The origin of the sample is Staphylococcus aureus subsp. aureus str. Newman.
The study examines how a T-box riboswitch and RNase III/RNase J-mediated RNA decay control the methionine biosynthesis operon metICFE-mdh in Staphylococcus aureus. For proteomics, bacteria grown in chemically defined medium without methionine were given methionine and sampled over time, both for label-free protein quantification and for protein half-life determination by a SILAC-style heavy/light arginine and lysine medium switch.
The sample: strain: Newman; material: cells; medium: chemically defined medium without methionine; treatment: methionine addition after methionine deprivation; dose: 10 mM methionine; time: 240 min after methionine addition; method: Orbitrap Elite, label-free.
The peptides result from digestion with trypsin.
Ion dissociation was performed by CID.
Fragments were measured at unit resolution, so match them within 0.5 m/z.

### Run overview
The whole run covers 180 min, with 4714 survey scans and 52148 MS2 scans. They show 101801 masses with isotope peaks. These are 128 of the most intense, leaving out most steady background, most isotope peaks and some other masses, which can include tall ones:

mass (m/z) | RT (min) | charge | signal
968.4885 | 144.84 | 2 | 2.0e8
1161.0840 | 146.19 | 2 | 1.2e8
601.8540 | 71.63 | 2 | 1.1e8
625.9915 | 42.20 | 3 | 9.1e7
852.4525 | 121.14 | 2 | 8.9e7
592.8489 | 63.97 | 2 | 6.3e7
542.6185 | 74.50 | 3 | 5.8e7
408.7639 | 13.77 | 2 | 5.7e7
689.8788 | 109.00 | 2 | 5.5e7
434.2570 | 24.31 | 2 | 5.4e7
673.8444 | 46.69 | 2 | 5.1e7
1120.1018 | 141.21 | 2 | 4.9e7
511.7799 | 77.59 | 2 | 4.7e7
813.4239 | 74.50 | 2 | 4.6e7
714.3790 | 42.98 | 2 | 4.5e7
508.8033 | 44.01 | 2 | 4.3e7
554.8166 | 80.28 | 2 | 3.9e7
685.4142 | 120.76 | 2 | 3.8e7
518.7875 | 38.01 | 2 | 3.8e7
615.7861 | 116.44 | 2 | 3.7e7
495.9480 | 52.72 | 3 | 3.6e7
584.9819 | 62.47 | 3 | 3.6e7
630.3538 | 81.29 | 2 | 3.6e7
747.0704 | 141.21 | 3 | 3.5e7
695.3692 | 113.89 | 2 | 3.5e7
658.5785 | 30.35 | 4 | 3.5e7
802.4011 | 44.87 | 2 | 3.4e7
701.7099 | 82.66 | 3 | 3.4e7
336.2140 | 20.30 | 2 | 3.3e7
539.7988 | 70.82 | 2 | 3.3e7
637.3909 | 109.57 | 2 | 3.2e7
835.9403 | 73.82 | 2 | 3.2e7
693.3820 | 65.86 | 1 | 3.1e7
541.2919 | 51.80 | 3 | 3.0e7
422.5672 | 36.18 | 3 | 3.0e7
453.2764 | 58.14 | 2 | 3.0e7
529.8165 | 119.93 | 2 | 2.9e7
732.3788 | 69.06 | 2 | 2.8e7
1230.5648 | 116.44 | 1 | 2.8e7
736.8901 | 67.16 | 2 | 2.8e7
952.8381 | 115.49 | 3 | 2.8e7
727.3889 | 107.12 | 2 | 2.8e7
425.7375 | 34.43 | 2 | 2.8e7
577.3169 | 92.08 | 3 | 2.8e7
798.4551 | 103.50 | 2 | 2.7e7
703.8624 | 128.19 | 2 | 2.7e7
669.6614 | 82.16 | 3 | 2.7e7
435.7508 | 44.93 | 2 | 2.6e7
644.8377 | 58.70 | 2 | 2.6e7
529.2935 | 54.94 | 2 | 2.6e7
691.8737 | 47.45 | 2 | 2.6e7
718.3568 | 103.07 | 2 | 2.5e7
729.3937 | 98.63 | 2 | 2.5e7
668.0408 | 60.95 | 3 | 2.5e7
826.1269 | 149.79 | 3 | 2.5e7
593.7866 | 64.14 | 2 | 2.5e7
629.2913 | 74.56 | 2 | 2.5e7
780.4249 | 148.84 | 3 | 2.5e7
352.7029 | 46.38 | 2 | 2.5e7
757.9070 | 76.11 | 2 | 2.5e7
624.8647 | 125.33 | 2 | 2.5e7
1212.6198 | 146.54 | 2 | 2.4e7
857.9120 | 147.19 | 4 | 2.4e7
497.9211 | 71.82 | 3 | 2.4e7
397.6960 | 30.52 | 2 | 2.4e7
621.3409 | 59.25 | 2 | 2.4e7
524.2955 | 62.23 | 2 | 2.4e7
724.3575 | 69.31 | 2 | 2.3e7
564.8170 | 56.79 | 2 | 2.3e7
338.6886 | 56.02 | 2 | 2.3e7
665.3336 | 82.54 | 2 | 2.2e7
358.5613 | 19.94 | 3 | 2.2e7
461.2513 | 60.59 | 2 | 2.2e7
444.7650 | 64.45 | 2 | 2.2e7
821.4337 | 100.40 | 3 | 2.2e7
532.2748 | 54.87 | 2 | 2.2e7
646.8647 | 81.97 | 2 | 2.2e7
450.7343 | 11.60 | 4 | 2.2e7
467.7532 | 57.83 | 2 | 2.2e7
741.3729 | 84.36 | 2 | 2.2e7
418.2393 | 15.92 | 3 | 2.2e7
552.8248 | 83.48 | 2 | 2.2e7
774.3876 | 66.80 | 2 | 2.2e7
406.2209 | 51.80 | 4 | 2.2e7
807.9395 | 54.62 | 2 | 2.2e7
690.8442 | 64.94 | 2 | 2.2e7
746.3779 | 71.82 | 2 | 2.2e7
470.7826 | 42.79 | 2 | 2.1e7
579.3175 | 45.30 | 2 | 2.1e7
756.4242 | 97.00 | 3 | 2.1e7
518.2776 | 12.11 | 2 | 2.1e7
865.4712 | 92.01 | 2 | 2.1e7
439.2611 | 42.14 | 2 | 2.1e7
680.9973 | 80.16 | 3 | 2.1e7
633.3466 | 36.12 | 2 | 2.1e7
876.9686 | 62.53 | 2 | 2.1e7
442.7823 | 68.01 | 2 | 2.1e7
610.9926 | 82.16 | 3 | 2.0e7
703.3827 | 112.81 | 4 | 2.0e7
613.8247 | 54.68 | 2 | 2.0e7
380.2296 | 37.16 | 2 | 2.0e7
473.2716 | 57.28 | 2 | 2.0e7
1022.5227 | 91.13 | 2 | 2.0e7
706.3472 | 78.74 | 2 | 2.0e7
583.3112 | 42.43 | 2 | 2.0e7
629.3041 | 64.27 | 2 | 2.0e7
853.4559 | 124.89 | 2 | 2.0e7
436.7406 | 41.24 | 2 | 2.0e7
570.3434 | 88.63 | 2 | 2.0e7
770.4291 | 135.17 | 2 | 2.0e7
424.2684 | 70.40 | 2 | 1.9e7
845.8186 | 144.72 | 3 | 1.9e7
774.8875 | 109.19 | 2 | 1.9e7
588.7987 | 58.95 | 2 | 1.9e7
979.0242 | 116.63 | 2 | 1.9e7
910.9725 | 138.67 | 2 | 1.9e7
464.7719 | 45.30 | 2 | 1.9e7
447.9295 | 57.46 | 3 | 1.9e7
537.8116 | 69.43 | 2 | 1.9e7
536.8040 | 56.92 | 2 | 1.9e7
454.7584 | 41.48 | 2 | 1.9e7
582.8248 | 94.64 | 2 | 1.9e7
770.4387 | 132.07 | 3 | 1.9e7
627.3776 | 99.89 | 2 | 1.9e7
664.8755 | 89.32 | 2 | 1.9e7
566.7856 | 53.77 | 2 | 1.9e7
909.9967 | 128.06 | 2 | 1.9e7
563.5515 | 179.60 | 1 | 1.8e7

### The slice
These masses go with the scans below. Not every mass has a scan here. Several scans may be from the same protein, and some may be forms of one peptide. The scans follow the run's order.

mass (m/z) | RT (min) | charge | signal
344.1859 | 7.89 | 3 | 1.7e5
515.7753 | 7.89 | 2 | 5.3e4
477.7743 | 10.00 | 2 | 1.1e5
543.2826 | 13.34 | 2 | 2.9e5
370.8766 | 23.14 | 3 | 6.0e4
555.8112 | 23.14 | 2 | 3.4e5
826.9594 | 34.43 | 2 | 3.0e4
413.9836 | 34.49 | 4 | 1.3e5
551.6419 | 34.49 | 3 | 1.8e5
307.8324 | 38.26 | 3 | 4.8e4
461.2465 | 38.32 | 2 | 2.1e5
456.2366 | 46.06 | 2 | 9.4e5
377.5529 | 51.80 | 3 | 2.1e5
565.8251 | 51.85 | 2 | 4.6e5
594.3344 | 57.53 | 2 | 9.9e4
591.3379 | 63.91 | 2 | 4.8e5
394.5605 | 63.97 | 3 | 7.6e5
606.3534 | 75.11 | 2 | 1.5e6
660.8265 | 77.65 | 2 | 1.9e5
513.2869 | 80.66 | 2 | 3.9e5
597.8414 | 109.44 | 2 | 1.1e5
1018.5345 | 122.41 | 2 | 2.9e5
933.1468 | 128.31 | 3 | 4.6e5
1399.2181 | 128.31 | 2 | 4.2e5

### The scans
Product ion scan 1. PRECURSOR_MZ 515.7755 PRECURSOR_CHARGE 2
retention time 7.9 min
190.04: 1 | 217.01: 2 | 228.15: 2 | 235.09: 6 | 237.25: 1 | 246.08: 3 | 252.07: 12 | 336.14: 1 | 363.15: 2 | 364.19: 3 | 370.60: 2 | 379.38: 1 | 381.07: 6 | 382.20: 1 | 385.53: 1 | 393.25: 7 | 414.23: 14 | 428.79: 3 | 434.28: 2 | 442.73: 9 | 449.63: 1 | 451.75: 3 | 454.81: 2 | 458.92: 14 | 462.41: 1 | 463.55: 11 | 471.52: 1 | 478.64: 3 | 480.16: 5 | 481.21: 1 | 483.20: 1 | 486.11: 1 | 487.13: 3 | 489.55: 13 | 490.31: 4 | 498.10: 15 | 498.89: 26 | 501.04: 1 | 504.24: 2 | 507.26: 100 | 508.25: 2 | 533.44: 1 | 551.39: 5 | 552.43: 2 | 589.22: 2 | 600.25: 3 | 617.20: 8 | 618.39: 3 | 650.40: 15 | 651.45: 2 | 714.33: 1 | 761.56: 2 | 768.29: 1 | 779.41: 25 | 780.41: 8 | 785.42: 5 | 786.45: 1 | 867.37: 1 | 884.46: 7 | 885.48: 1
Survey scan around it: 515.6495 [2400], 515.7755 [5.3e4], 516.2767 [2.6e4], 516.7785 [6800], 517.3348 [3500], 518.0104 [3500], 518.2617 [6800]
Putative peptide: NHEVHPAVK
Match confidence: confident
Source protein: DUF4393 domain-containing protein (NWMN_0274, A0A0H3KFS4)
Assigned peaks: {"y2": 246.08, "y4": 414.23, "y5": 551.39, "y6": 650.40, "y7": 779.41, "y8^2": 458.92, "b2": 252.07, "b3": 381.07, "b4": 480.16, "b5": 617.20, "b7": 785.42, "b8": 884.46, "b8^2": 442.73, "b2-17": 235.09, "b3-17": 364.19, "b5-17": 600.25, "b3 M+1": 382.20, "b4 M+1": 481.21, "y5 M+1": 552.43, "b5 M+1": 618.39, "y6 M+1": 651.45, "y7 M+1": 780.41, "b7 M+1": 786.45, "b8 M+1": 885.48}

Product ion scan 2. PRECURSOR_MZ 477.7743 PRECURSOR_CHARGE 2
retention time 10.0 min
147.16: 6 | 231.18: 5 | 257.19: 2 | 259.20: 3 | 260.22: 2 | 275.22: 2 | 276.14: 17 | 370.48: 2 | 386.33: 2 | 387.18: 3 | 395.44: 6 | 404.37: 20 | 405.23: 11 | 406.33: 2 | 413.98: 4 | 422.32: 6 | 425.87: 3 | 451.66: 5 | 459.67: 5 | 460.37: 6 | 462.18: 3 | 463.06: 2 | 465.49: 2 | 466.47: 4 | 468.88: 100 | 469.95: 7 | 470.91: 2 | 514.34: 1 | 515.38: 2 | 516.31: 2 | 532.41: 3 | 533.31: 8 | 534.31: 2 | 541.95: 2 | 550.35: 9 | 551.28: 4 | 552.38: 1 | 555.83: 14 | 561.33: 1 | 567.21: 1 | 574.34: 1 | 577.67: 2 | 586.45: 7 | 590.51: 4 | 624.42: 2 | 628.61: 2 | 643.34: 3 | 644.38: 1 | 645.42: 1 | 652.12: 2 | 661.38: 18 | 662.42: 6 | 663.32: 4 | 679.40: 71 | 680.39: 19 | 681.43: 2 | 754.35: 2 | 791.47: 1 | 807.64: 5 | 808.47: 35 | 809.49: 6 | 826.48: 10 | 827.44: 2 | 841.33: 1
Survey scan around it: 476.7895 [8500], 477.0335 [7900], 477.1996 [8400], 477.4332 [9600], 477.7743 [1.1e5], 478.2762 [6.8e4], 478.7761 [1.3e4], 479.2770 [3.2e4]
Putative peptide: FKEQFKK
Match confidence: confident
Source protein: DUF4393 domain-containing protein (NWMN_0274, A0A0H3KFS4)
Assigned peaks: {"y1": 147.16, "y2": 275.22, "y3": 422.32, "y4": 550.35, "y5": 679.40, "y6": 807.64, "b2": 276.14, "b3": 405.23, "b4": 533.31, "b5": 680.39, "b6": 808.47, "y5-18": 661.38, "b2-17": 259.20, "b3-18": 387.18, "b4-18": 515.38, "b4-17": 516.31, "y6^2 or y3-18": 404.37, "p-18^2": 468.88, "b3 M+1": 406.33, "b4 M+1": 534.31, "y4 M+1": 551.28, "b5 M+1": 681.43, "b6 M+1": 809.49}

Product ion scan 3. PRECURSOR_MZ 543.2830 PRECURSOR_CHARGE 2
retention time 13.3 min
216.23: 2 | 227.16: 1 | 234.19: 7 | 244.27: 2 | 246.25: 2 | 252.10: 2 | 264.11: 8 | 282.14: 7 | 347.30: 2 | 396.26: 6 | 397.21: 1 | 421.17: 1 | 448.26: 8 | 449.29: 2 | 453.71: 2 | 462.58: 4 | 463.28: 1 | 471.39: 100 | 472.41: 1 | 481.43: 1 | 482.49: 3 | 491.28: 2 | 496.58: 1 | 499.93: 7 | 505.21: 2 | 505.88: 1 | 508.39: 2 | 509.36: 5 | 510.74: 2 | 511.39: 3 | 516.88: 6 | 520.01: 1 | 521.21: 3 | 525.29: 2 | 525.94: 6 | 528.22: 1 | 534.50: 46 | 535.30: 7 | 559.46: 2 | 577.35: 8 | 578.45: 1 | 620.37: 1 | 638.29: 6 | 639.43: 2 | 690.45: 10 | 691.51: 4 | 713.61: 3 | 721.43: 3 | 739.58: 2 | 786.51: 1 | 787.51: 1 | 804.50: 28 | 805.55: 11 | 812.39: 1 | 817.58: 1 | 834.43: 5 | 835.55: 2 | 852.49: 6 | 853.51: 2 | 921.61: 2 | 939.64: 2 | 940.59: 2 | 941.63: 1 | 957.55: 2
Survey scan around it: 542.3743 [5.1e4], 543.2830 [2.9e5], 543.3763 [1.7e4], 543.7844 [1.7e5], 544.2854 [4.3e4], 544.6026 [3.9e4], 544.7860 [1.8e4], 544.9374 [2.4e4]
Putative peptide: SGHNLETISK
Match confidence: confident
Source protein: DUF4393 domain-containing protein (NWMN_0274, A0A0H3KFS4)
Assigned peaks: {"y2": 234.19, "y4": 448.26, "y5": 577.35, "y6": 690.45, "y7": 804.50, "y8^2": 471.39, "y9^2": 499.93, "b3": 282.14, "b4": 396.26, "b5": 509.36, "b6": 638.29, "b8": 852.49, "b9": 939.64, "y2-18": 216.23, "b3-18": 264.11, "b5-18": 491.28, "b7-18": 721.43, "b8-18": 834.43, "b9-18": 921.61, "p-18^2": 534.50, "b4 M+1": 397.21, "y4 M+1": 449.29, "y5 M+1": 578.45, "b6 M+1": 639.43, "y6 M+1": 691.51, "y7 M+1": 805.55, "b8 M+1": 853.51, "b9 M+1": 940.59}

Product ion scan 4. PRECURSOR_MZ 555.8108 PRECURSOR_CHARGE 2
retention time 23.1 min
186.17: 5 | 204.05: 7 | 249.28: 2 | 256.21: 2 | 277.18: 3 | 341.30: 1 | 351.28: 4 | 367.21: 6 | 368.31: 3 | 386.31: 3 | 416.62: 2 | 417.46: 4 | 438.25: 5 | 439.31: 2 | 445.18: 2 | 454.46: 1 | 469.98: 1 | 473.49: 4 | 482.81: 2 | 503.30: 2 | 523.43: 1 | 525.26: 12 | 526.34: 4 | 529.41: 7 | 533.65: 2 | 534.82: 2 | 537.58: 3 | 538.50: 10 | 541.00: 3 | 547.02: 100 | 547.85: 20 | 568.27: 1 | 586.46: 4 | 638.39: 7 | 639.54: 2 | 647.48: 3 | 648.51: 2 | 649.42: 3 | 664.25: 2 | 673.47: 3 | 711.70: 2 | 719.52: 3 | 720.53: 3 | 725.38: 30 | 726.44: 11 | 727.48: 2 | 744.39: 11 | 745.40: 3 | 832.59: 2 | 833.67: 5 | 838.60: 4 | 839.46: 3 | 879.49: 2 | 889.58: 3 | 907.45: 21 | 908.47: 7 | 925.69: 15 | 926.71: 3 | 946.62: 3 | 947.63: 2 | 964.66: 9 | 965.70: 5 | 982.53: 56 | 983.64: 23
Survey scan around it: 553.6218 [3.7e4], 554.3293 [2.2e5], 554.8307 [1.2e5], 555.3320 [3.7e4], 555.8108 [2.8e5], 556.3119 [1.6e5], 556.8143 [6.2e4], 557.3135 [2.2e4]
Putative peptide: KGSISLSAYGK
Match confidence: confident
Source protein: DUF4393 domain-containing protein (NWMN_0274, A0A0H3KFS4)
Assigned peaks: {"y2": 204.05, "y3": 367.21, "y4": 438.25, "y5": 525.26, "y6": 638.39, "y7": 725.38, "y8": 838.60, "y9": 925.69, "y10": 982.53, "b4": 386.31, "b6": 586.46, "b7": 673.47, "b8": 744.39, "b9": 907.45, "b10": 964.66, "b9-18": 889.58, "b10-18": 946.62, "p-18^2": 547.02, "y5 M+1": 526.34, "y6 M+1": 639.54, "b8 M+1": 745.40, "y9 M+1": 926.71, "b10 M+1": 965.70, "y10 M+1": 983.64}

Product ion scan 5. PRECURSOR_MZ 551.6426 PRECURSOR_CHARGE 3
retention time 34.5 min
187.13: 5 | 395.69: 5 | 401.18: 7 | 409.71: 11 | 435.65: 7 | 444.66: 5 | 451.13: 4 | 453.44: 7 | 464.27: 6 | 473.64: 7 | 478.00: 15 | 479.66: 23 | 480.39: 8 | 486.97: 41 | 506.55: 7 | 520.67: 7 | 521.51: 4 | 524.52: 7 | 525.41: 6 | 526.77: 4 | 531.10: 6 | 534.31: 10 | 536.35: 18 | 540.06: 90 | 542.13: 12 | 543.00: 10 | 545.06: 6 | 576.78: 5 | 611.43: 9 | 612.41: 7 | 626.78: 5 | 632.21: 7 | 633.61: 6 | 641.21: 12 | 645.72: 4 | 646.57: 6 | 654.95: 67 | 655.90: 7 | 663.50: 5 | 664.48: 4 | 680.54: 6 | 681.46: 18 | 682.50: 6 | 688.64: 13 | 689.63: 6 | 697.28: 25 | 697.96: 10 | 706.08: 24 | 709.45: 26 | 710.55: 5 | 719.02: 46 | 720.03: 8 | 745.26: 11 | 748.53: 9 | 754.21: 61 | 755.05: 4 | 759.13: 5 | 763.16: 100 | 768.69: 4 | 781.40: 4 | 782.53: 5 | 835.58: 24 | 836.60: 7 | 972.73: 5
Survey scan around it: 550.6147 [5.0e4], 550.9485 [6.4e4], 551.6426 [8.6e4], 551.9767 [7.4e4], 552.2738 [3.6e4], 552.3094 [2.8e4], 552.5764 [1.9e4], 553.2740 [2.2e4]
Putative peptide: KNSLTHHSFVEIIK
Match confidence: confident
Source protein: DUF4393 domain-containing protein (NWMN_0274, A0A0H3KFS4)
Assigned peaks: {"y6": 748.53, "y7": 835.58, "y8": 972.73, "y8^2": 486.97, "y12^2": 706.08, "y13^2": 763.16, "b6": 681.46, "b8^2": 453.44, "b11^2": 641.21, "b13^2": 754.21, "y8-18^2": 478.00, "b6-18": 663.50, "b12-18^2": 688.64, "b13-18^2": 745.26, "b6 M+1": 682.50, "y7 M+1": 836.60}

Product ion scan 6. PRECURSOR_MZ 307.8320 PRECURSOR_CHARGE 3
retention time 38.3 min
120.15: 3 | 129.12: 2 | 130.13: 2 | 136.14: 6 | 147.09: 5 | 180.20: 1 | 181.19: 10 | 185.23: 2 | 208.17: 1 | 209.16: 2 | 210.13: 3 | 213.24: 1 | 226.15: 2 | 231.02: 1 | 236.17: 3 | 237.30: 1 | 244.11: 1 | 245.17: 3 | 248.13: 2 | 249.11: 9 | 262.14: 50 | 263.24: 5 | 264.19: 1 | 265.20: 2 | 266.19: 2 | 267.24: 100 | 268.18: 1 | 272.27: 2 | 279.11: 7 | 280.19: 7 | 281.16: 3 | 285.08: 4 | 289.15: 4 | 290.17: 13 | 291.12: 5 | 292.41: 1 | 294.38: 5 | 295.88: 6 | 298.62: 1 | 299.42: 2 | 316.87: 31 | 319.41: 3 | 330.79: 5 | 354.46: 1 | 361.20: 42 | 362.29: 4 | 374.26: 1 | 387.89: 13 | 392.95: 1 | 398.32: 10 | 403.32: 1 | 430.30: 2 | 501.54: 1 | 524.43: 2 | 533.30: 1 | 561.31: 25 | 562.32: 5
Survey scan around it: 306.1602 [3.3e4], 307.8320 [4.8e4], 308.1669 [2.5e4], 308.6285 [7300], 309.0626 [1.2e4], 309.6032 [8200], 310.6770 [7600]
Putative peptide: FHLYVDK
Match confidence: confident
Source protein: DUF4393 domain-containing protein (NWMN_0274, A0A0H3KFS4)
Assigned peaks: {"y1": 147.09, "y2": 262.14, "y3": 361.20, "y3^2": 181.19, "y5^2": 319.41, "y6^2": 387.89, "b2": 285.08, "b3": 398.32, "b4": 561.31, "b5^2": 330.79, "y1-18": 129.12, "immonium Y": 136.14, "y3 M+1": 362.29, "b4 M+1": 562.32}

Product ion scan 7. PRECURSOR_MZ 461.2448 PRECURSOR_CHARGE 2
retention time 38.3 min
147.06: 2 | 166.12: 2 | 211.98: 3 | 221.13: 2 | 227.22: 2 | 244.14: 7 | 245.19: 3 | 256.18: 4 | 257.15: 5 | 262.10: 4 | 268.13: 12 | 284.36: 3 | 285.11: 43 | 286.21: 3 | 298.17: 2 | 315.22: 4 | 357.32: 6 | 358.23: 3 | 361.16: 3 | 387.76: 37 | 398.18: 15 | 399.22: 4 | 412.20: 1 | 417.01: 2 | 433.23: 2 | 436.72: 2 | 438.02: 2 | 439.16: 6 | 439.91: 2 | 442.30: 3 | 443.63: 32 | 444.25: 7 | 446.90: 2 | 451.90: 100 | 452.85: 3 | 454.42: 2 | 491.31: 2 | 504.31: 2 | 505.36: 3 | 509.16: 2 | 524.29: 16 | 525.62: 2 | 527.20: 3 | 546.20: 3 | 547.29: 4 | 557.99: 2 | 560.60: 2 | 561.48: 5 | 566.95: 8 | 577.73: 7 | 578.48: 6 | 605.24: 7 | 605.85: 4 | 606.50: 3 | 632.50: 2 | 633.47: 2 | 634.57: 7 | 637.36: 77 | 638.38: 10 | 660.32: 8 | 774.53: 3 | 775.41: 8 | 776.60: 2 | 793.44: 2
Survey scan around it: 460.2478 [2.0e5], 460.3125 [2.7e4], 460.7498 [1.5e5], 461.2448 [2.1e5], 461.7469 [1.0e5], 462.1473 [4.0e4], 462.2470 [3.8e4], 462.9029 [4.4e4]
The same neutral mass as scan 6, at another charge and at about the same time. The peaks in common include that scan's b2, b3, y1, y2, y3 and y6^2.
Putative peptide: FHLYVDK
Match confidence: confident
Source protein: DUF4393 domain-containing protein (NWMN_0274, A0A0H3KFS4)
Assigned peaks: {"y1": 147.06, "y2": 262.10, "y3": 361.16, "y4": 524.29, "y5": 637.36, "y6": 774.53, "y6^2": 387.76, "b2": 285.11, "b3": 398.18, "b5": 660.32, "b6": 775.41, "y2-18": 244.14, "b2-17": 268.13, "a2": 257.15, "p-18^2": 451.90, "b3 M+1": 399.22, "y5 M+1": 638.38, "b6 M+1": 776.60}

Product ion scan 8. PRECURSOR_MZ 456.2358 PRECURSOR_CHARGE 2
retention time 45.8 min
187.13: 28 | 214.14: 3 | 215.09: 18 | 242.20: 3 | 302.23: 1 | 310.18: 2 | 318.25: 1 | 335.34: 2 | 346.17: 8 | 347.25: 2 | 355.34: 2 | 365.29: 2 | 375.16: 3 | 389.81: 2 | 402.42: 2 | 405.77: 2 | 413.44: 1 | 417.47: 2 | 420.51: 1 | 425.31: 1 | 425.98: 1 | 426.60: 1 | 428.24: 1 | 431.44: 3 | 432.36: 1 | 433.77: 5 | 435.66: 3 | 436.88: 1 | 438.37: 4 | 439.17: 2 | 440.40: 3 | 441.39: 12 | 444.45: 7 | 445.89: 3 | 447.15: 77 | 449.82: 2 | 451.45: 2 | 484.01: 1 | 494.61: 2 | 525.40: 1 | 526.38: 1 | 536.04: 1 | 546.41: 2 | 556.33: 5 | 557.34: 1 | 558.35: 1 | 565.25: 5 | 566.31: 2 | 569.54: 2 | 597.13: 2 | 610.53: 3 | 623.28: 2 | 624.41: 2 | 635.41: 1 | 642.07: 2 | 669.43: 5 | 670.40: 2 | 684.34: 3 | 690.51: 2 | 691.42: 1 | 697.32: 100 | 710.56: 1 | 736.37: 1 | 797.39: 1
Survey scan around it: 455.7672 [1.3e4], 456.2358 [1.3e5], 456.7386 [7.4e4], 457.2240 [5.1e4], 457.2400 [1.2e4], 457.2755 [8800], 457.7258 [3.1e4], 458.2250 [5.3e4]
Putative peptide: none found

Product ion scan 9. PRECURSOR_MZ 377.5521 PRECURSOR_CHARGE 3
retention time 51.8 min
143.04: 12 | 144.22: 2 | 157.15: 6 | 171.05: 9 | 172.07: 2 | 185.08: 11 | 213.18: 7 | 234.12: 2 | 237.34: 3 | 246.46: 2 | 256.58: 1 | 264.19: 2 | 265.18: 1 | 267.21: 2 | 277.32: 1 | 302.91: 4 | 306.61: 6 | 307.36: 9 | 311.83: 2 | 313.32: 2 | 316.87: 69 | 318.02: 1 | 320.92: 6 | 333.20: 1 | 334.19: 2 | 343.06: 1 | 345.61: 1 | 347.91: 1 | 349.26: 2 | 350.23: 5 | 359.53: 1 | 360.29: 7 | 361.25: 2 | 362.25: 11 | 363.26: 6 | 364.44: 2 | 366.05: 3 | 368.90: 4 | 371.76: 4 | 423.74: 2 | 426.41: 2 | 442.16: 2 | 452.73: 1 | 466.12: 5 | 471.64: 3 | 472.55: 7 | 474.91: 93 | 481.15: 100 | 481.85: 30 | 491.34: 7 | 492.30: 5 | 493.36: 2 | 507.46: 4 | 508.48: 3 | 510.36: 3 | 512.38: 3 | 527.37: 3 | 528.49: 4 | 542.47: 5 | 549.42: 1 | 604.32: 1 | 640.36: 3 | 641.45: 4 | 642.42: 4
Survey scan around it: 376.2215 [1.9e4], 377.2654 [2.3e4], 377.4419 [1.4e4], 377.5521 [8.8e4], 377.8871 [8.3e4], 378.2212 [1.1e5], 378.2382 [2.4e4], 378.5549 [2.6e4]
Putative peptide: GIDKIIEGASK
Match confidence: confident
Source protein: DUF4393 domain-containing protein (NWMN_0274, A0A0H3KFS4)
Assigned peaks: {"y4": 362.25, "y5": 491.34, "y9^2": 481.15, "b2": 171.05, "b5": 527.37, "b6": 640.36, "a2": 143.04}

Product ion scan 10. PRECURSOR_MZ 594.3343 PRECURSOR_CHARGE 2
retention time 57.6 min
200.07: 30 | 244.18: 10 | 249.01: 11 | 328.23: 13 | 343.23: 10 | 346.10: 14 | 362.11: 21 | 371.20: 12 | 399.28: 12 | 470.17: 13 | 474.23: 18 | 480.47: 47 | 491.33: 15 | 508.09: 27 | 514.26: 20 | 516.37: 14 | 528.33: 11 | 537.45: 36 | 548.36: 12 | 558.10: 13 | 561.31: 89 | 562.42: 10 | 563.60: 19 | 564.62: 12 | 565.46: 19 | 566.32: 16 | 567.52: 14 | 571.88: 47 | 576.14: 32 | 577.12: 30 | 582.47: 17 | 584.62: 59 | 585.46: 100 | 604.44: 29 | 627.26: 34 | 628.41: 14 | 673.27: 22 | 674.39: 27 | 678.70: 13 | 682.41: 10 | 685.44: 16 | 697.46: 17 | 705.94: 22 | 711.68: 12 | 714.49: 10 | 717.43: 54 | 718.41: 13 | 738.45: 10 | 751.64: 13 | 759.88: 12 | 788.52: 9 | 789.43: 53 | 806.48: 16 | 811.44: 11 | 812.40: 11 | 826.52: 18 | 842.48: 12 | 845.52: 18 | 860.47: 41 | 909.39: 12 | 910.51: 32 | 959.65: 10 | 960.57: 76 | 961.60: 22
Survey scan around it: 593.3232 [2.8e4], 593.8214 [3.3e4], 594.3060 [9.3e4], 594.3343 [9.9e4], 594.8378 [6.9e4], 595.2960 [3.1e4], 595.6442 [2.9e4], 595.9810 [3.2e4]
Against scan 9, this peptide measures about 57.02 Da heavier. Shared peaks include scan 9's y4 and y5. Shifted by that mass: that scan's b6 to 697.46.
Putative peptide: [Carbamidomethyl]-GIDKIIEGASK
Match confidence: possible
Source protein: DUF4393 domain-containing protein (NWMN_0274, A0A0H3KFS4), if the peptide is right
Assigned peaks: {"y4": 362.11, "y5": 491.33, "y6": 604.44, "y7": 717.43, "y8": 845.52, "y9": 960.57, "y10^2": 537.45, "b3": 343.23, "b6": 697.46, "b7": 826.52, "y5-17": 474.23, "a2": 200.07, "p-18^2": 585.46, "y7 M+1": 718.41, "y9 M+1": 961.60}

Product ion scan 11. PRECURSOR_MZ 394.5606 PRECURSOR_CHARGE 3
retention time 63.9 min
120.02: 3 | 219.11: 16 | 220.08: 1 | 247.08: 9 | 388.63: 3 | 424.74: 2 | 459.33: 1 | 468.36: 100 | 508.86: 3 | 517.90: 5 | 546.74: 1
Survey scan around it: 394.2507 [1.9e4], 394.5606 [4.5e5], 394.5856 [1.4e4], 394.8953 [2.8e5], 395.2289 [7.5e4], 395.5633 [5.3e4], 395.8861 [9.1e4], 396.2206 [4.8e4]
Putative peptide: FVSGLEFVKR
Match confidence: probable
Source protein: DUF4393 domain-containing protein (NWMN_0274, A0A0H3KFS4)
Assigned peaks: {"y8^2": 468.36, "y9^2": 517.90, "b2": 247.08, "y9-18^2": 508.86, "a2": 219.11, "p-18^3": 388.63}

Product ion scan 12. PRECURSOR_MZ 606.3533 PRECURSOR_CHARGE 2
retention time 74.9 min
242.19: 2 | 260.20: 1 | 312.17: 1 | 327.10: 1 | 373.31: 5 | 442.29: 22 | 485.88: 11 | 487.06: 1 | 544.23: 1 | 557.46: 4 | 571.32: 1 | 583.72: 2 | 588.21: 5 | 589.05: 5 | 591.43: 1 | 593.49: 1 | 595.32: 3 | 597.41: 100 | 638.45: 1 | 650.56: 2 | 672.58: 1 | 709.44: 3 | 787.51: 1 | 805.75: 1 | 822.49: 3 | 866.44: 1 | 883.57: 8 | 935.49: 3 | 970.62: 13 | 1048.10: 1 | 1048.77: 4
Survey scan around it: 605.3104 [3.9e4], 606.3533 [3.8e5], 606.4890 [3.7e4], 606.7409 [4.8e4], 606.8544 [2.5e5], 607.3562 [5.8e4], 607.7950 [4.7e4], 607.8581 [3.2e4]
Putative peptide: QLSPNDAILLK
Match confidence: confident
Source protein: DUF4393 domain-containing protein (NWMN_0274, A0A0H3KFS4)
Assigned peaks: {"y2": 260.20, "y3": 373.31, "y5": 557.46, "y8": 883.57, "y8^2": 442.29, "y9": 970.62, "y9^2": 485.88, "b3-17": 312.17, "b7-17": 709.44, "b8-17": 822.49, "b9-17": 935.49, "p-18^2": 597.41}

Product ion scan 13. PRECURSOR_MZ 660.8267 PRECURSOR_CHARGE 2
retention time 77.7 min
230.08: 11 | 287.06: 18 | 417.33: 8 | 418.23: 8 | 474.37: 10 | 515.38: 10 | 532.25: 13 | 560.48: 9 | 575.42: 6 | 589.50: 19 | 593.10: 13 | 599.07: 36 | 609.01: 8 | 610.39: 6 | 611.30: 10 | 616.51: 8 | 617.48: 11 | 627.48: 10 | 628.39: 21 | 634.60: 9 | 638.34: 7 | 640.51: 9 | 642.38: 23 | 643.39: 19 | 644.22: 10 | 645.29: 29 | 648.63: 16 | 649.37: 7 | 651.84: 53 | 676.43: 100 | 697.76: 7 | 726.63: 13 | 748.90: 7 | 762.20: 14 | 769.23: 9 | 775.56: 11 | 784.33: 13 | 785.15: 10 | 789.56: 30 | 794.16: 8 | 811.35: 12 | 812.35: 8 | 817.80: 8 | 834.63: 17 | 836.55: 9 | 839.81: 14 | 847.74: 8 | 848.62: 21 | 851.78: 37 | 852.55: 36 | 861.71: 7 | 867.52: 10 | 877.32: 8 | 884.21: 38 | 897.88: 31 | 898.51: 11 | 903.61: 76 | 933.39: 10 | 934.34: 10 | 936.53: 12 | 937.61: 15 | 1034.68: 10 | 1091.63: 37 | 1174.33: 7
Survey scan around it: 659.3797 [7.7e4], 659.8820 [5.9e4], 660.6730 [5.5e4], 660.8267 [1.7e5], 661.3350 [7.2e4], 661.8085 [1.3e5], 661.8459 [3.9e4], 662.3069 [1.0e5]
Putative peptide: NDGMNISDTLIK
Match confidence: confident
Source protein: DUF4393 domain-containing protein (NWMN_0274, A0A0H3KFS4)
Assigned peaks: {"y4": 474.37, "y5": 589.50, "y6": 676.43, "y7": 789.56, "y8": 903.61, "y9": 1034.68, "y10": 1091.63, "b2": 230.08, "b3": 287.06, "b4": 418.23, "b5": 532.25, "b6": 645.29, "b6-17": 628.39, "p-18^2": 651.84}

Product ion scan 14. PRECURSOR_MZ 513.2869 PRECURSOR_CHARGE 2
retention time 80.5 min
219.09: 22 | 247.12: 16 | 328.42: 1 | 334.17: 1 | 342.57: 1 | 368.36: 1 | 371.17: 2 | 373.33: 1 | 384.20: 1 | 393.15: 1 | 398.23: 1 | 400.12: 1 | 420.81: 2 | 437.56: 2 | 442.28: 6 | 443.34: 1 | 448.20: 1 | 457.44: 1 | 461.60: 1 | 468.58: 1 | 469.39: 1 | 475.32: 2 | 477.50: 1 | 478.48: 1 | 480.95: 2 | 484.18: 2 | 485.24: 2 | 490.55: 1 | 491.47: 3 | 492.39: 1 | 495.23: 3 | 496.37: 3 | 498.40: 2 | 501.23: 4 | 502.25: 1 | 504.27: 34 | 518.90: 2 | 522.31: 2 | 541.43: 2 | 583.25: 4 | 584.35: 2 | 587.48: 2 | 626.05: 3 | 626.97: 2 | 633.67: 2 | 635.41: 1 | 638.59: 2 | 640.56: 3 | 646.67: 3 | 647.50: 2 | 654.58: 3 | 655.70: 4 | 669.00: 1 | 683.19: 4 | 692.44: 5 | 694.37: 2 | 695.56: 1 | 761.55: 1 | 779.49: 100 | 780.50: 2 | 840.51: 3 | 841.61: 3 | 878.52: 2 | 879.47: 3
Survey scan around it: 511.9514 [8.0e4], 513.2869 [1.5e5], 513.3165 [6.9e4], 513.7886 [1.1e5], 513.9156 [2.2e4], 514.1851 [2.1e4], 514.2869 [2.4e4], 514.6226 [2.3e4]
Putative peptide: FVSGLEFVK
Match confidence: confident
Source protein: DUF4393 domain-containing protein (NWMN_0274, A0A0H3KFS4)
Assigned peaks: {"y4": 522.31, "y6": 692.44, "y7": 779.49, "b2": 247.12, "b8": 879.47, "a2": 219.09}

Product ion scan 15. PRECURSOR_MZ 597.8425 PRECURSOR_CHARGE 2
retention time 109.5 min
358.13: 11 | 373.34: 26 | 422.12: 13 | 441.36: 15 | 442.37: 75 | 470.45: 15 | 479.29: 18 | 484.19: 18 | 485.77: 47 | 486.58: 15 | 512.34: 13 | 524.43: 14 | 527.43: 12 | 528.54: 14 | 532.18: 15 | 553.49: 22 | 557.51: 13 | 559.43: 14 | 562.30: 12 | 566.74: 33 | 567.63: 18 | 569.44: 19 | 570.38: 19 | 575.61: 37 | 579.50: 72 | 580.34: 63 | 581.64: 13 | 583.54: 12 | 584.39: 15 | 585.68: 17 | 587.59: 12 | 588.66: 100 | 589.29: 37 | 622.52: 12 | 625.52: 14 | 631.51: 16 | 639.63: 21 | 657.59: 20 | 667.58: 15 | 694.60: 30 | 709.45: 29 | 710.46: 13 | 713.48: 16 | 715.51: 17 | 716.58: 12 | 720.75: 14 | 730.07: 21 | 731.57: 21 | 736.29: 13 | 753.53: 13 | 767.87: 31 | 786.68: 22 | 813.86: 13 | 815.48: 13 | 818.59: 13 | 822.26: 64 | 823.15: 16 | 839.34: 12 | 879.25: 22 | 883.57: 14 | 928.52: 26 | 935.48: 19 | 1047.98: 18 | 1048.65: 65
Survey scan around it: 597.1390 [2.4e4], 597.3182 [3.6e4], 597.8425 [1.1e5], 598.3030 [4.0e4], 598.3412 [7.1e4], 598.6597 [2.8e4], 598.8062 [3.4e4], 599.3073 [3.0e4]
Compared with scan 12, the neutral mass is about 17.02 Da lighter. The peaks in common include that scan's y3, y5, y8, y8^2 and y9^2.
Putative peptide: [Gln->pyro-Glu]-QLSPNDAILLK
Match confidence: probable
Source protein: DUF4393 domain-containing protein (NWMN_0274, A0A0H3KFS4)
Assigned peaks: {"y3": 373.34, "y5": 557.51, "y7": 786.68, "y8": 883.57, "y8^2": 442.37, "y9^2": 485.77, "b7": 709.45, "b8": 822.26, "b9": 935.48, "b10": 1048.65, "p-18^2": 588.66, "b7 M+1": 710.46, "b8 M+1": 823.15}

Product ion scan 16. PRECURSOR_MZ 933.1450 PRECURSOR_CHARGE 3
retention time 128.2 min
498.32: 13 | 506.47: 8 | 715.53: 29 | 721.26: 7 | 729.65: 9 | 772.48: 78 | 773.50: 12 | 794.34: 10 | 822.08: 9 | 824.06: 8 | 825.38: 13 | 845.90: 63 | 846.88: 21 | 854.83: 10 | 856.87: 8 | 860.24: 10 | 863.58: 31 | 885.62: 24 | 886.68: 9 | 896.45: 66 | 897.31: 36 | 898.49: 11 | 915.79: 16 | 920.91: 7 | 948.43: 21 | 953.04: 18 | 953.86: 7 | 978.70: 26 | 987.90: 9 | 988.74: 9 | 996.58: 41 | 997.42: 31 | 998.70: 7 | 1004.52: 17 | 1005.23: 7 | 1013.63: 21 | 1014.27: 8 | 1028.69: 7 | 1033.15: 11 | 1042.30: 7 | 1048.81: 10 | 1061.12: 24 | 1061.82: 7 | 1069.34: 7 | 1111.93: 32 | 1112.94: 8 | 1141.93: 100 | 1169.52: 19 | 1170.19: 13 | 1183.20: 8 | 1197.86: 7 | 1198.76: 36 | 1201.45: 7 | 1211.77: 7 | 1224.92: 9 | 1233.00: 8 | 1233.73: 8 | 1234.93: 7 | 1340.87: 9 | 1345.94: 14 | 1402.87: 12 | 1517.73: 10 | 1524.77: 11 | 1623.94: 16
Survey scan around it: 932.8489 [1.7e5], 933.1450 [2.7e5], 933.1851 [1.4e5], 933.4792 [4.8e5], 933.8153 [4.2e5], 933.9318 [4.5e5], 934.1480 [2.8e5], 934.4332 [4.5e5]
Putative peptide: EISSVPENNLQEPQFSLLGPALEASK
Match confidence: probable
Source protein: DUF4393 domain-containing protein (NWMN_0274, A0A0H3KFS4)
Assigned peaks: {"y7": 715.53, "y8": 772.48, "y9": 885.62, "y10": 998.70, "y12": 1233.00, "y14^2": 729.65, "y15^2": 794.34, "y19^2": 1028.69, "y21^2": 1141.93, "b11": 1211.77, "b12": 1340.87, "b15^2": 856.87, "b18^2": 1013.63, "b19^2": 1042.30, "b5-18": 498.32, "b18-18^2": 1004.52, "b19-18^2": 1033.15, "y8 M+1": 773.50, "y9 M+1": 886.68}

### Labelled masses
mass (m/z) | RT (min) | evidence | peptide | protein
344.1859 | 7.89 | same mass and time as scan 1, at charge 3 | NHEVHPAVK | DUF4393 domain-containing protein (A0A0H3KFS4)
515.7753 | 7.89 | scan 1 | NHEVHPAVK | DUF4393 domain-containing protein (A0A0H3KFS4)
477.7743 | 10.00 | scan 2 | FKEQFKK | DUF4393 domain-containing protein (A0A0H3KFS4)
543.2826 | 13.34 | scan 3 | SGHNLETISK | DUF4393 domain-containing protein (A0A0H3KFS4)
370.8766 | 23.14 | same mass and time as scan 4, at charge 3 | KGSISLSAYGK | DUF4393 domain-containing protein (A0A0H3KFS4)
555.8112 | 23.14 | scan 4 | KGSISLSAYGK | DUF4393 domain-containing protein (A0A0H3KFS4)
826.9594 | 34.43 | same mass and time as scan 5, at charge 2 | KNSLTHHSFVEIIK | DUF4393 domain-containing protein (A0A0H3KFS4)
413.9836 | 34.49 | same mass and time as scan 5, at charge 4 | KNSLTHHSFVEIIK | DUF4393 domain-containing protein (A0A0H3KFS4)
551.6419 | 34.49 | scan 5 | KNSLTHHSFVEIIK | DUF4393 domain-containing protein (A0A0H3KFS4)
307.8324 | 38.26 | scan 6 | FHLYVDK | DUF4393 domain-containing protein (A0A0H3KFS4)
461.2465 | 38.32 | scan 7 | FHLYVDK | DUF4393 domain-containing protein (A0A0H3KFS4)
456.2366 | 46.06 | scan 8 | unassigned | -
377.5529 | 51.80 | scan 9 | GIDKIIEGASK | DUF4393 domain-containing protein (A0A0H3KFS4)
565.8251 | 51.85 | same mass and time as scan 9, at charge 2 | GIDKIIEGASK | DUF4393 domain-containing protein (A0A0H3KFS4)
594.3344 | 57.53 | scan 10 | [Carbamidomethyl]-GIDKIIEGASK (uncertain) | DUF4393 domain-containing protein (A0A0H3KFS4), if the peptide is right
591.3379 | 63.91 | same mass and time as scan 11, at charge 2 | FVSGLEFVKR | DUF4393 domain-containing protein (A0A0H3KFS4)
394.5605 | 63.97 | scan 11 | FVSGLEFVKR | DUF4393 domain-containing protein (A0A0H3KFS4)
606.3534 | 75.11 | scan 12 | QLSPNDAILLK | DUF4393 domain-containing protein (A0A0H3KFS4)
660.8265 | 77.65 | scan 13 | NDGMNISDTLIK | DUF4393 domain-containing protein (A0A0H3KFS4)
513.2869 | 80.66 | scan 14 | FVSGLEFVK | DUF4393 domain-containing protein (A0A0H3KFS4)
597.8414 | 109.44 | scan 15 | [Gln->pyro-Glu]-QLSPNDAILLK | DUF4393 domain-containing protein (A0A0H3KFS4)
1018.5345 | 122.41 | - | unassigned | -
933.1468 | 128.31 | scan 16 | EISSVPENNLQEPQFSLLGPALEASK | DUF4393 domain-containing protein (A0A0H3KFS4)
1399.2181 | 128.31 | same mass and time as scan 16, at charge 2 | EISSVPENNLQEPQFSLLGPALEASK | DUF4393 domain-containing protein (A0A0H3KFS4)

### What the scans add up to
- Scans 1, 2, 3, 4, 5, 6, 7, 9, 11, 12, 13, 14, 15 and 16: 12 peptides of DUF4393 domain-containing protein (NWMN_0274, A0A0H3KFS4). These scans cover residues 8-18, 35-41, 53-85, 109-133, 137-145, 154-165, 223-232, 236-245 and 267-277 of its 285 residues. Scan 10 may belong here too.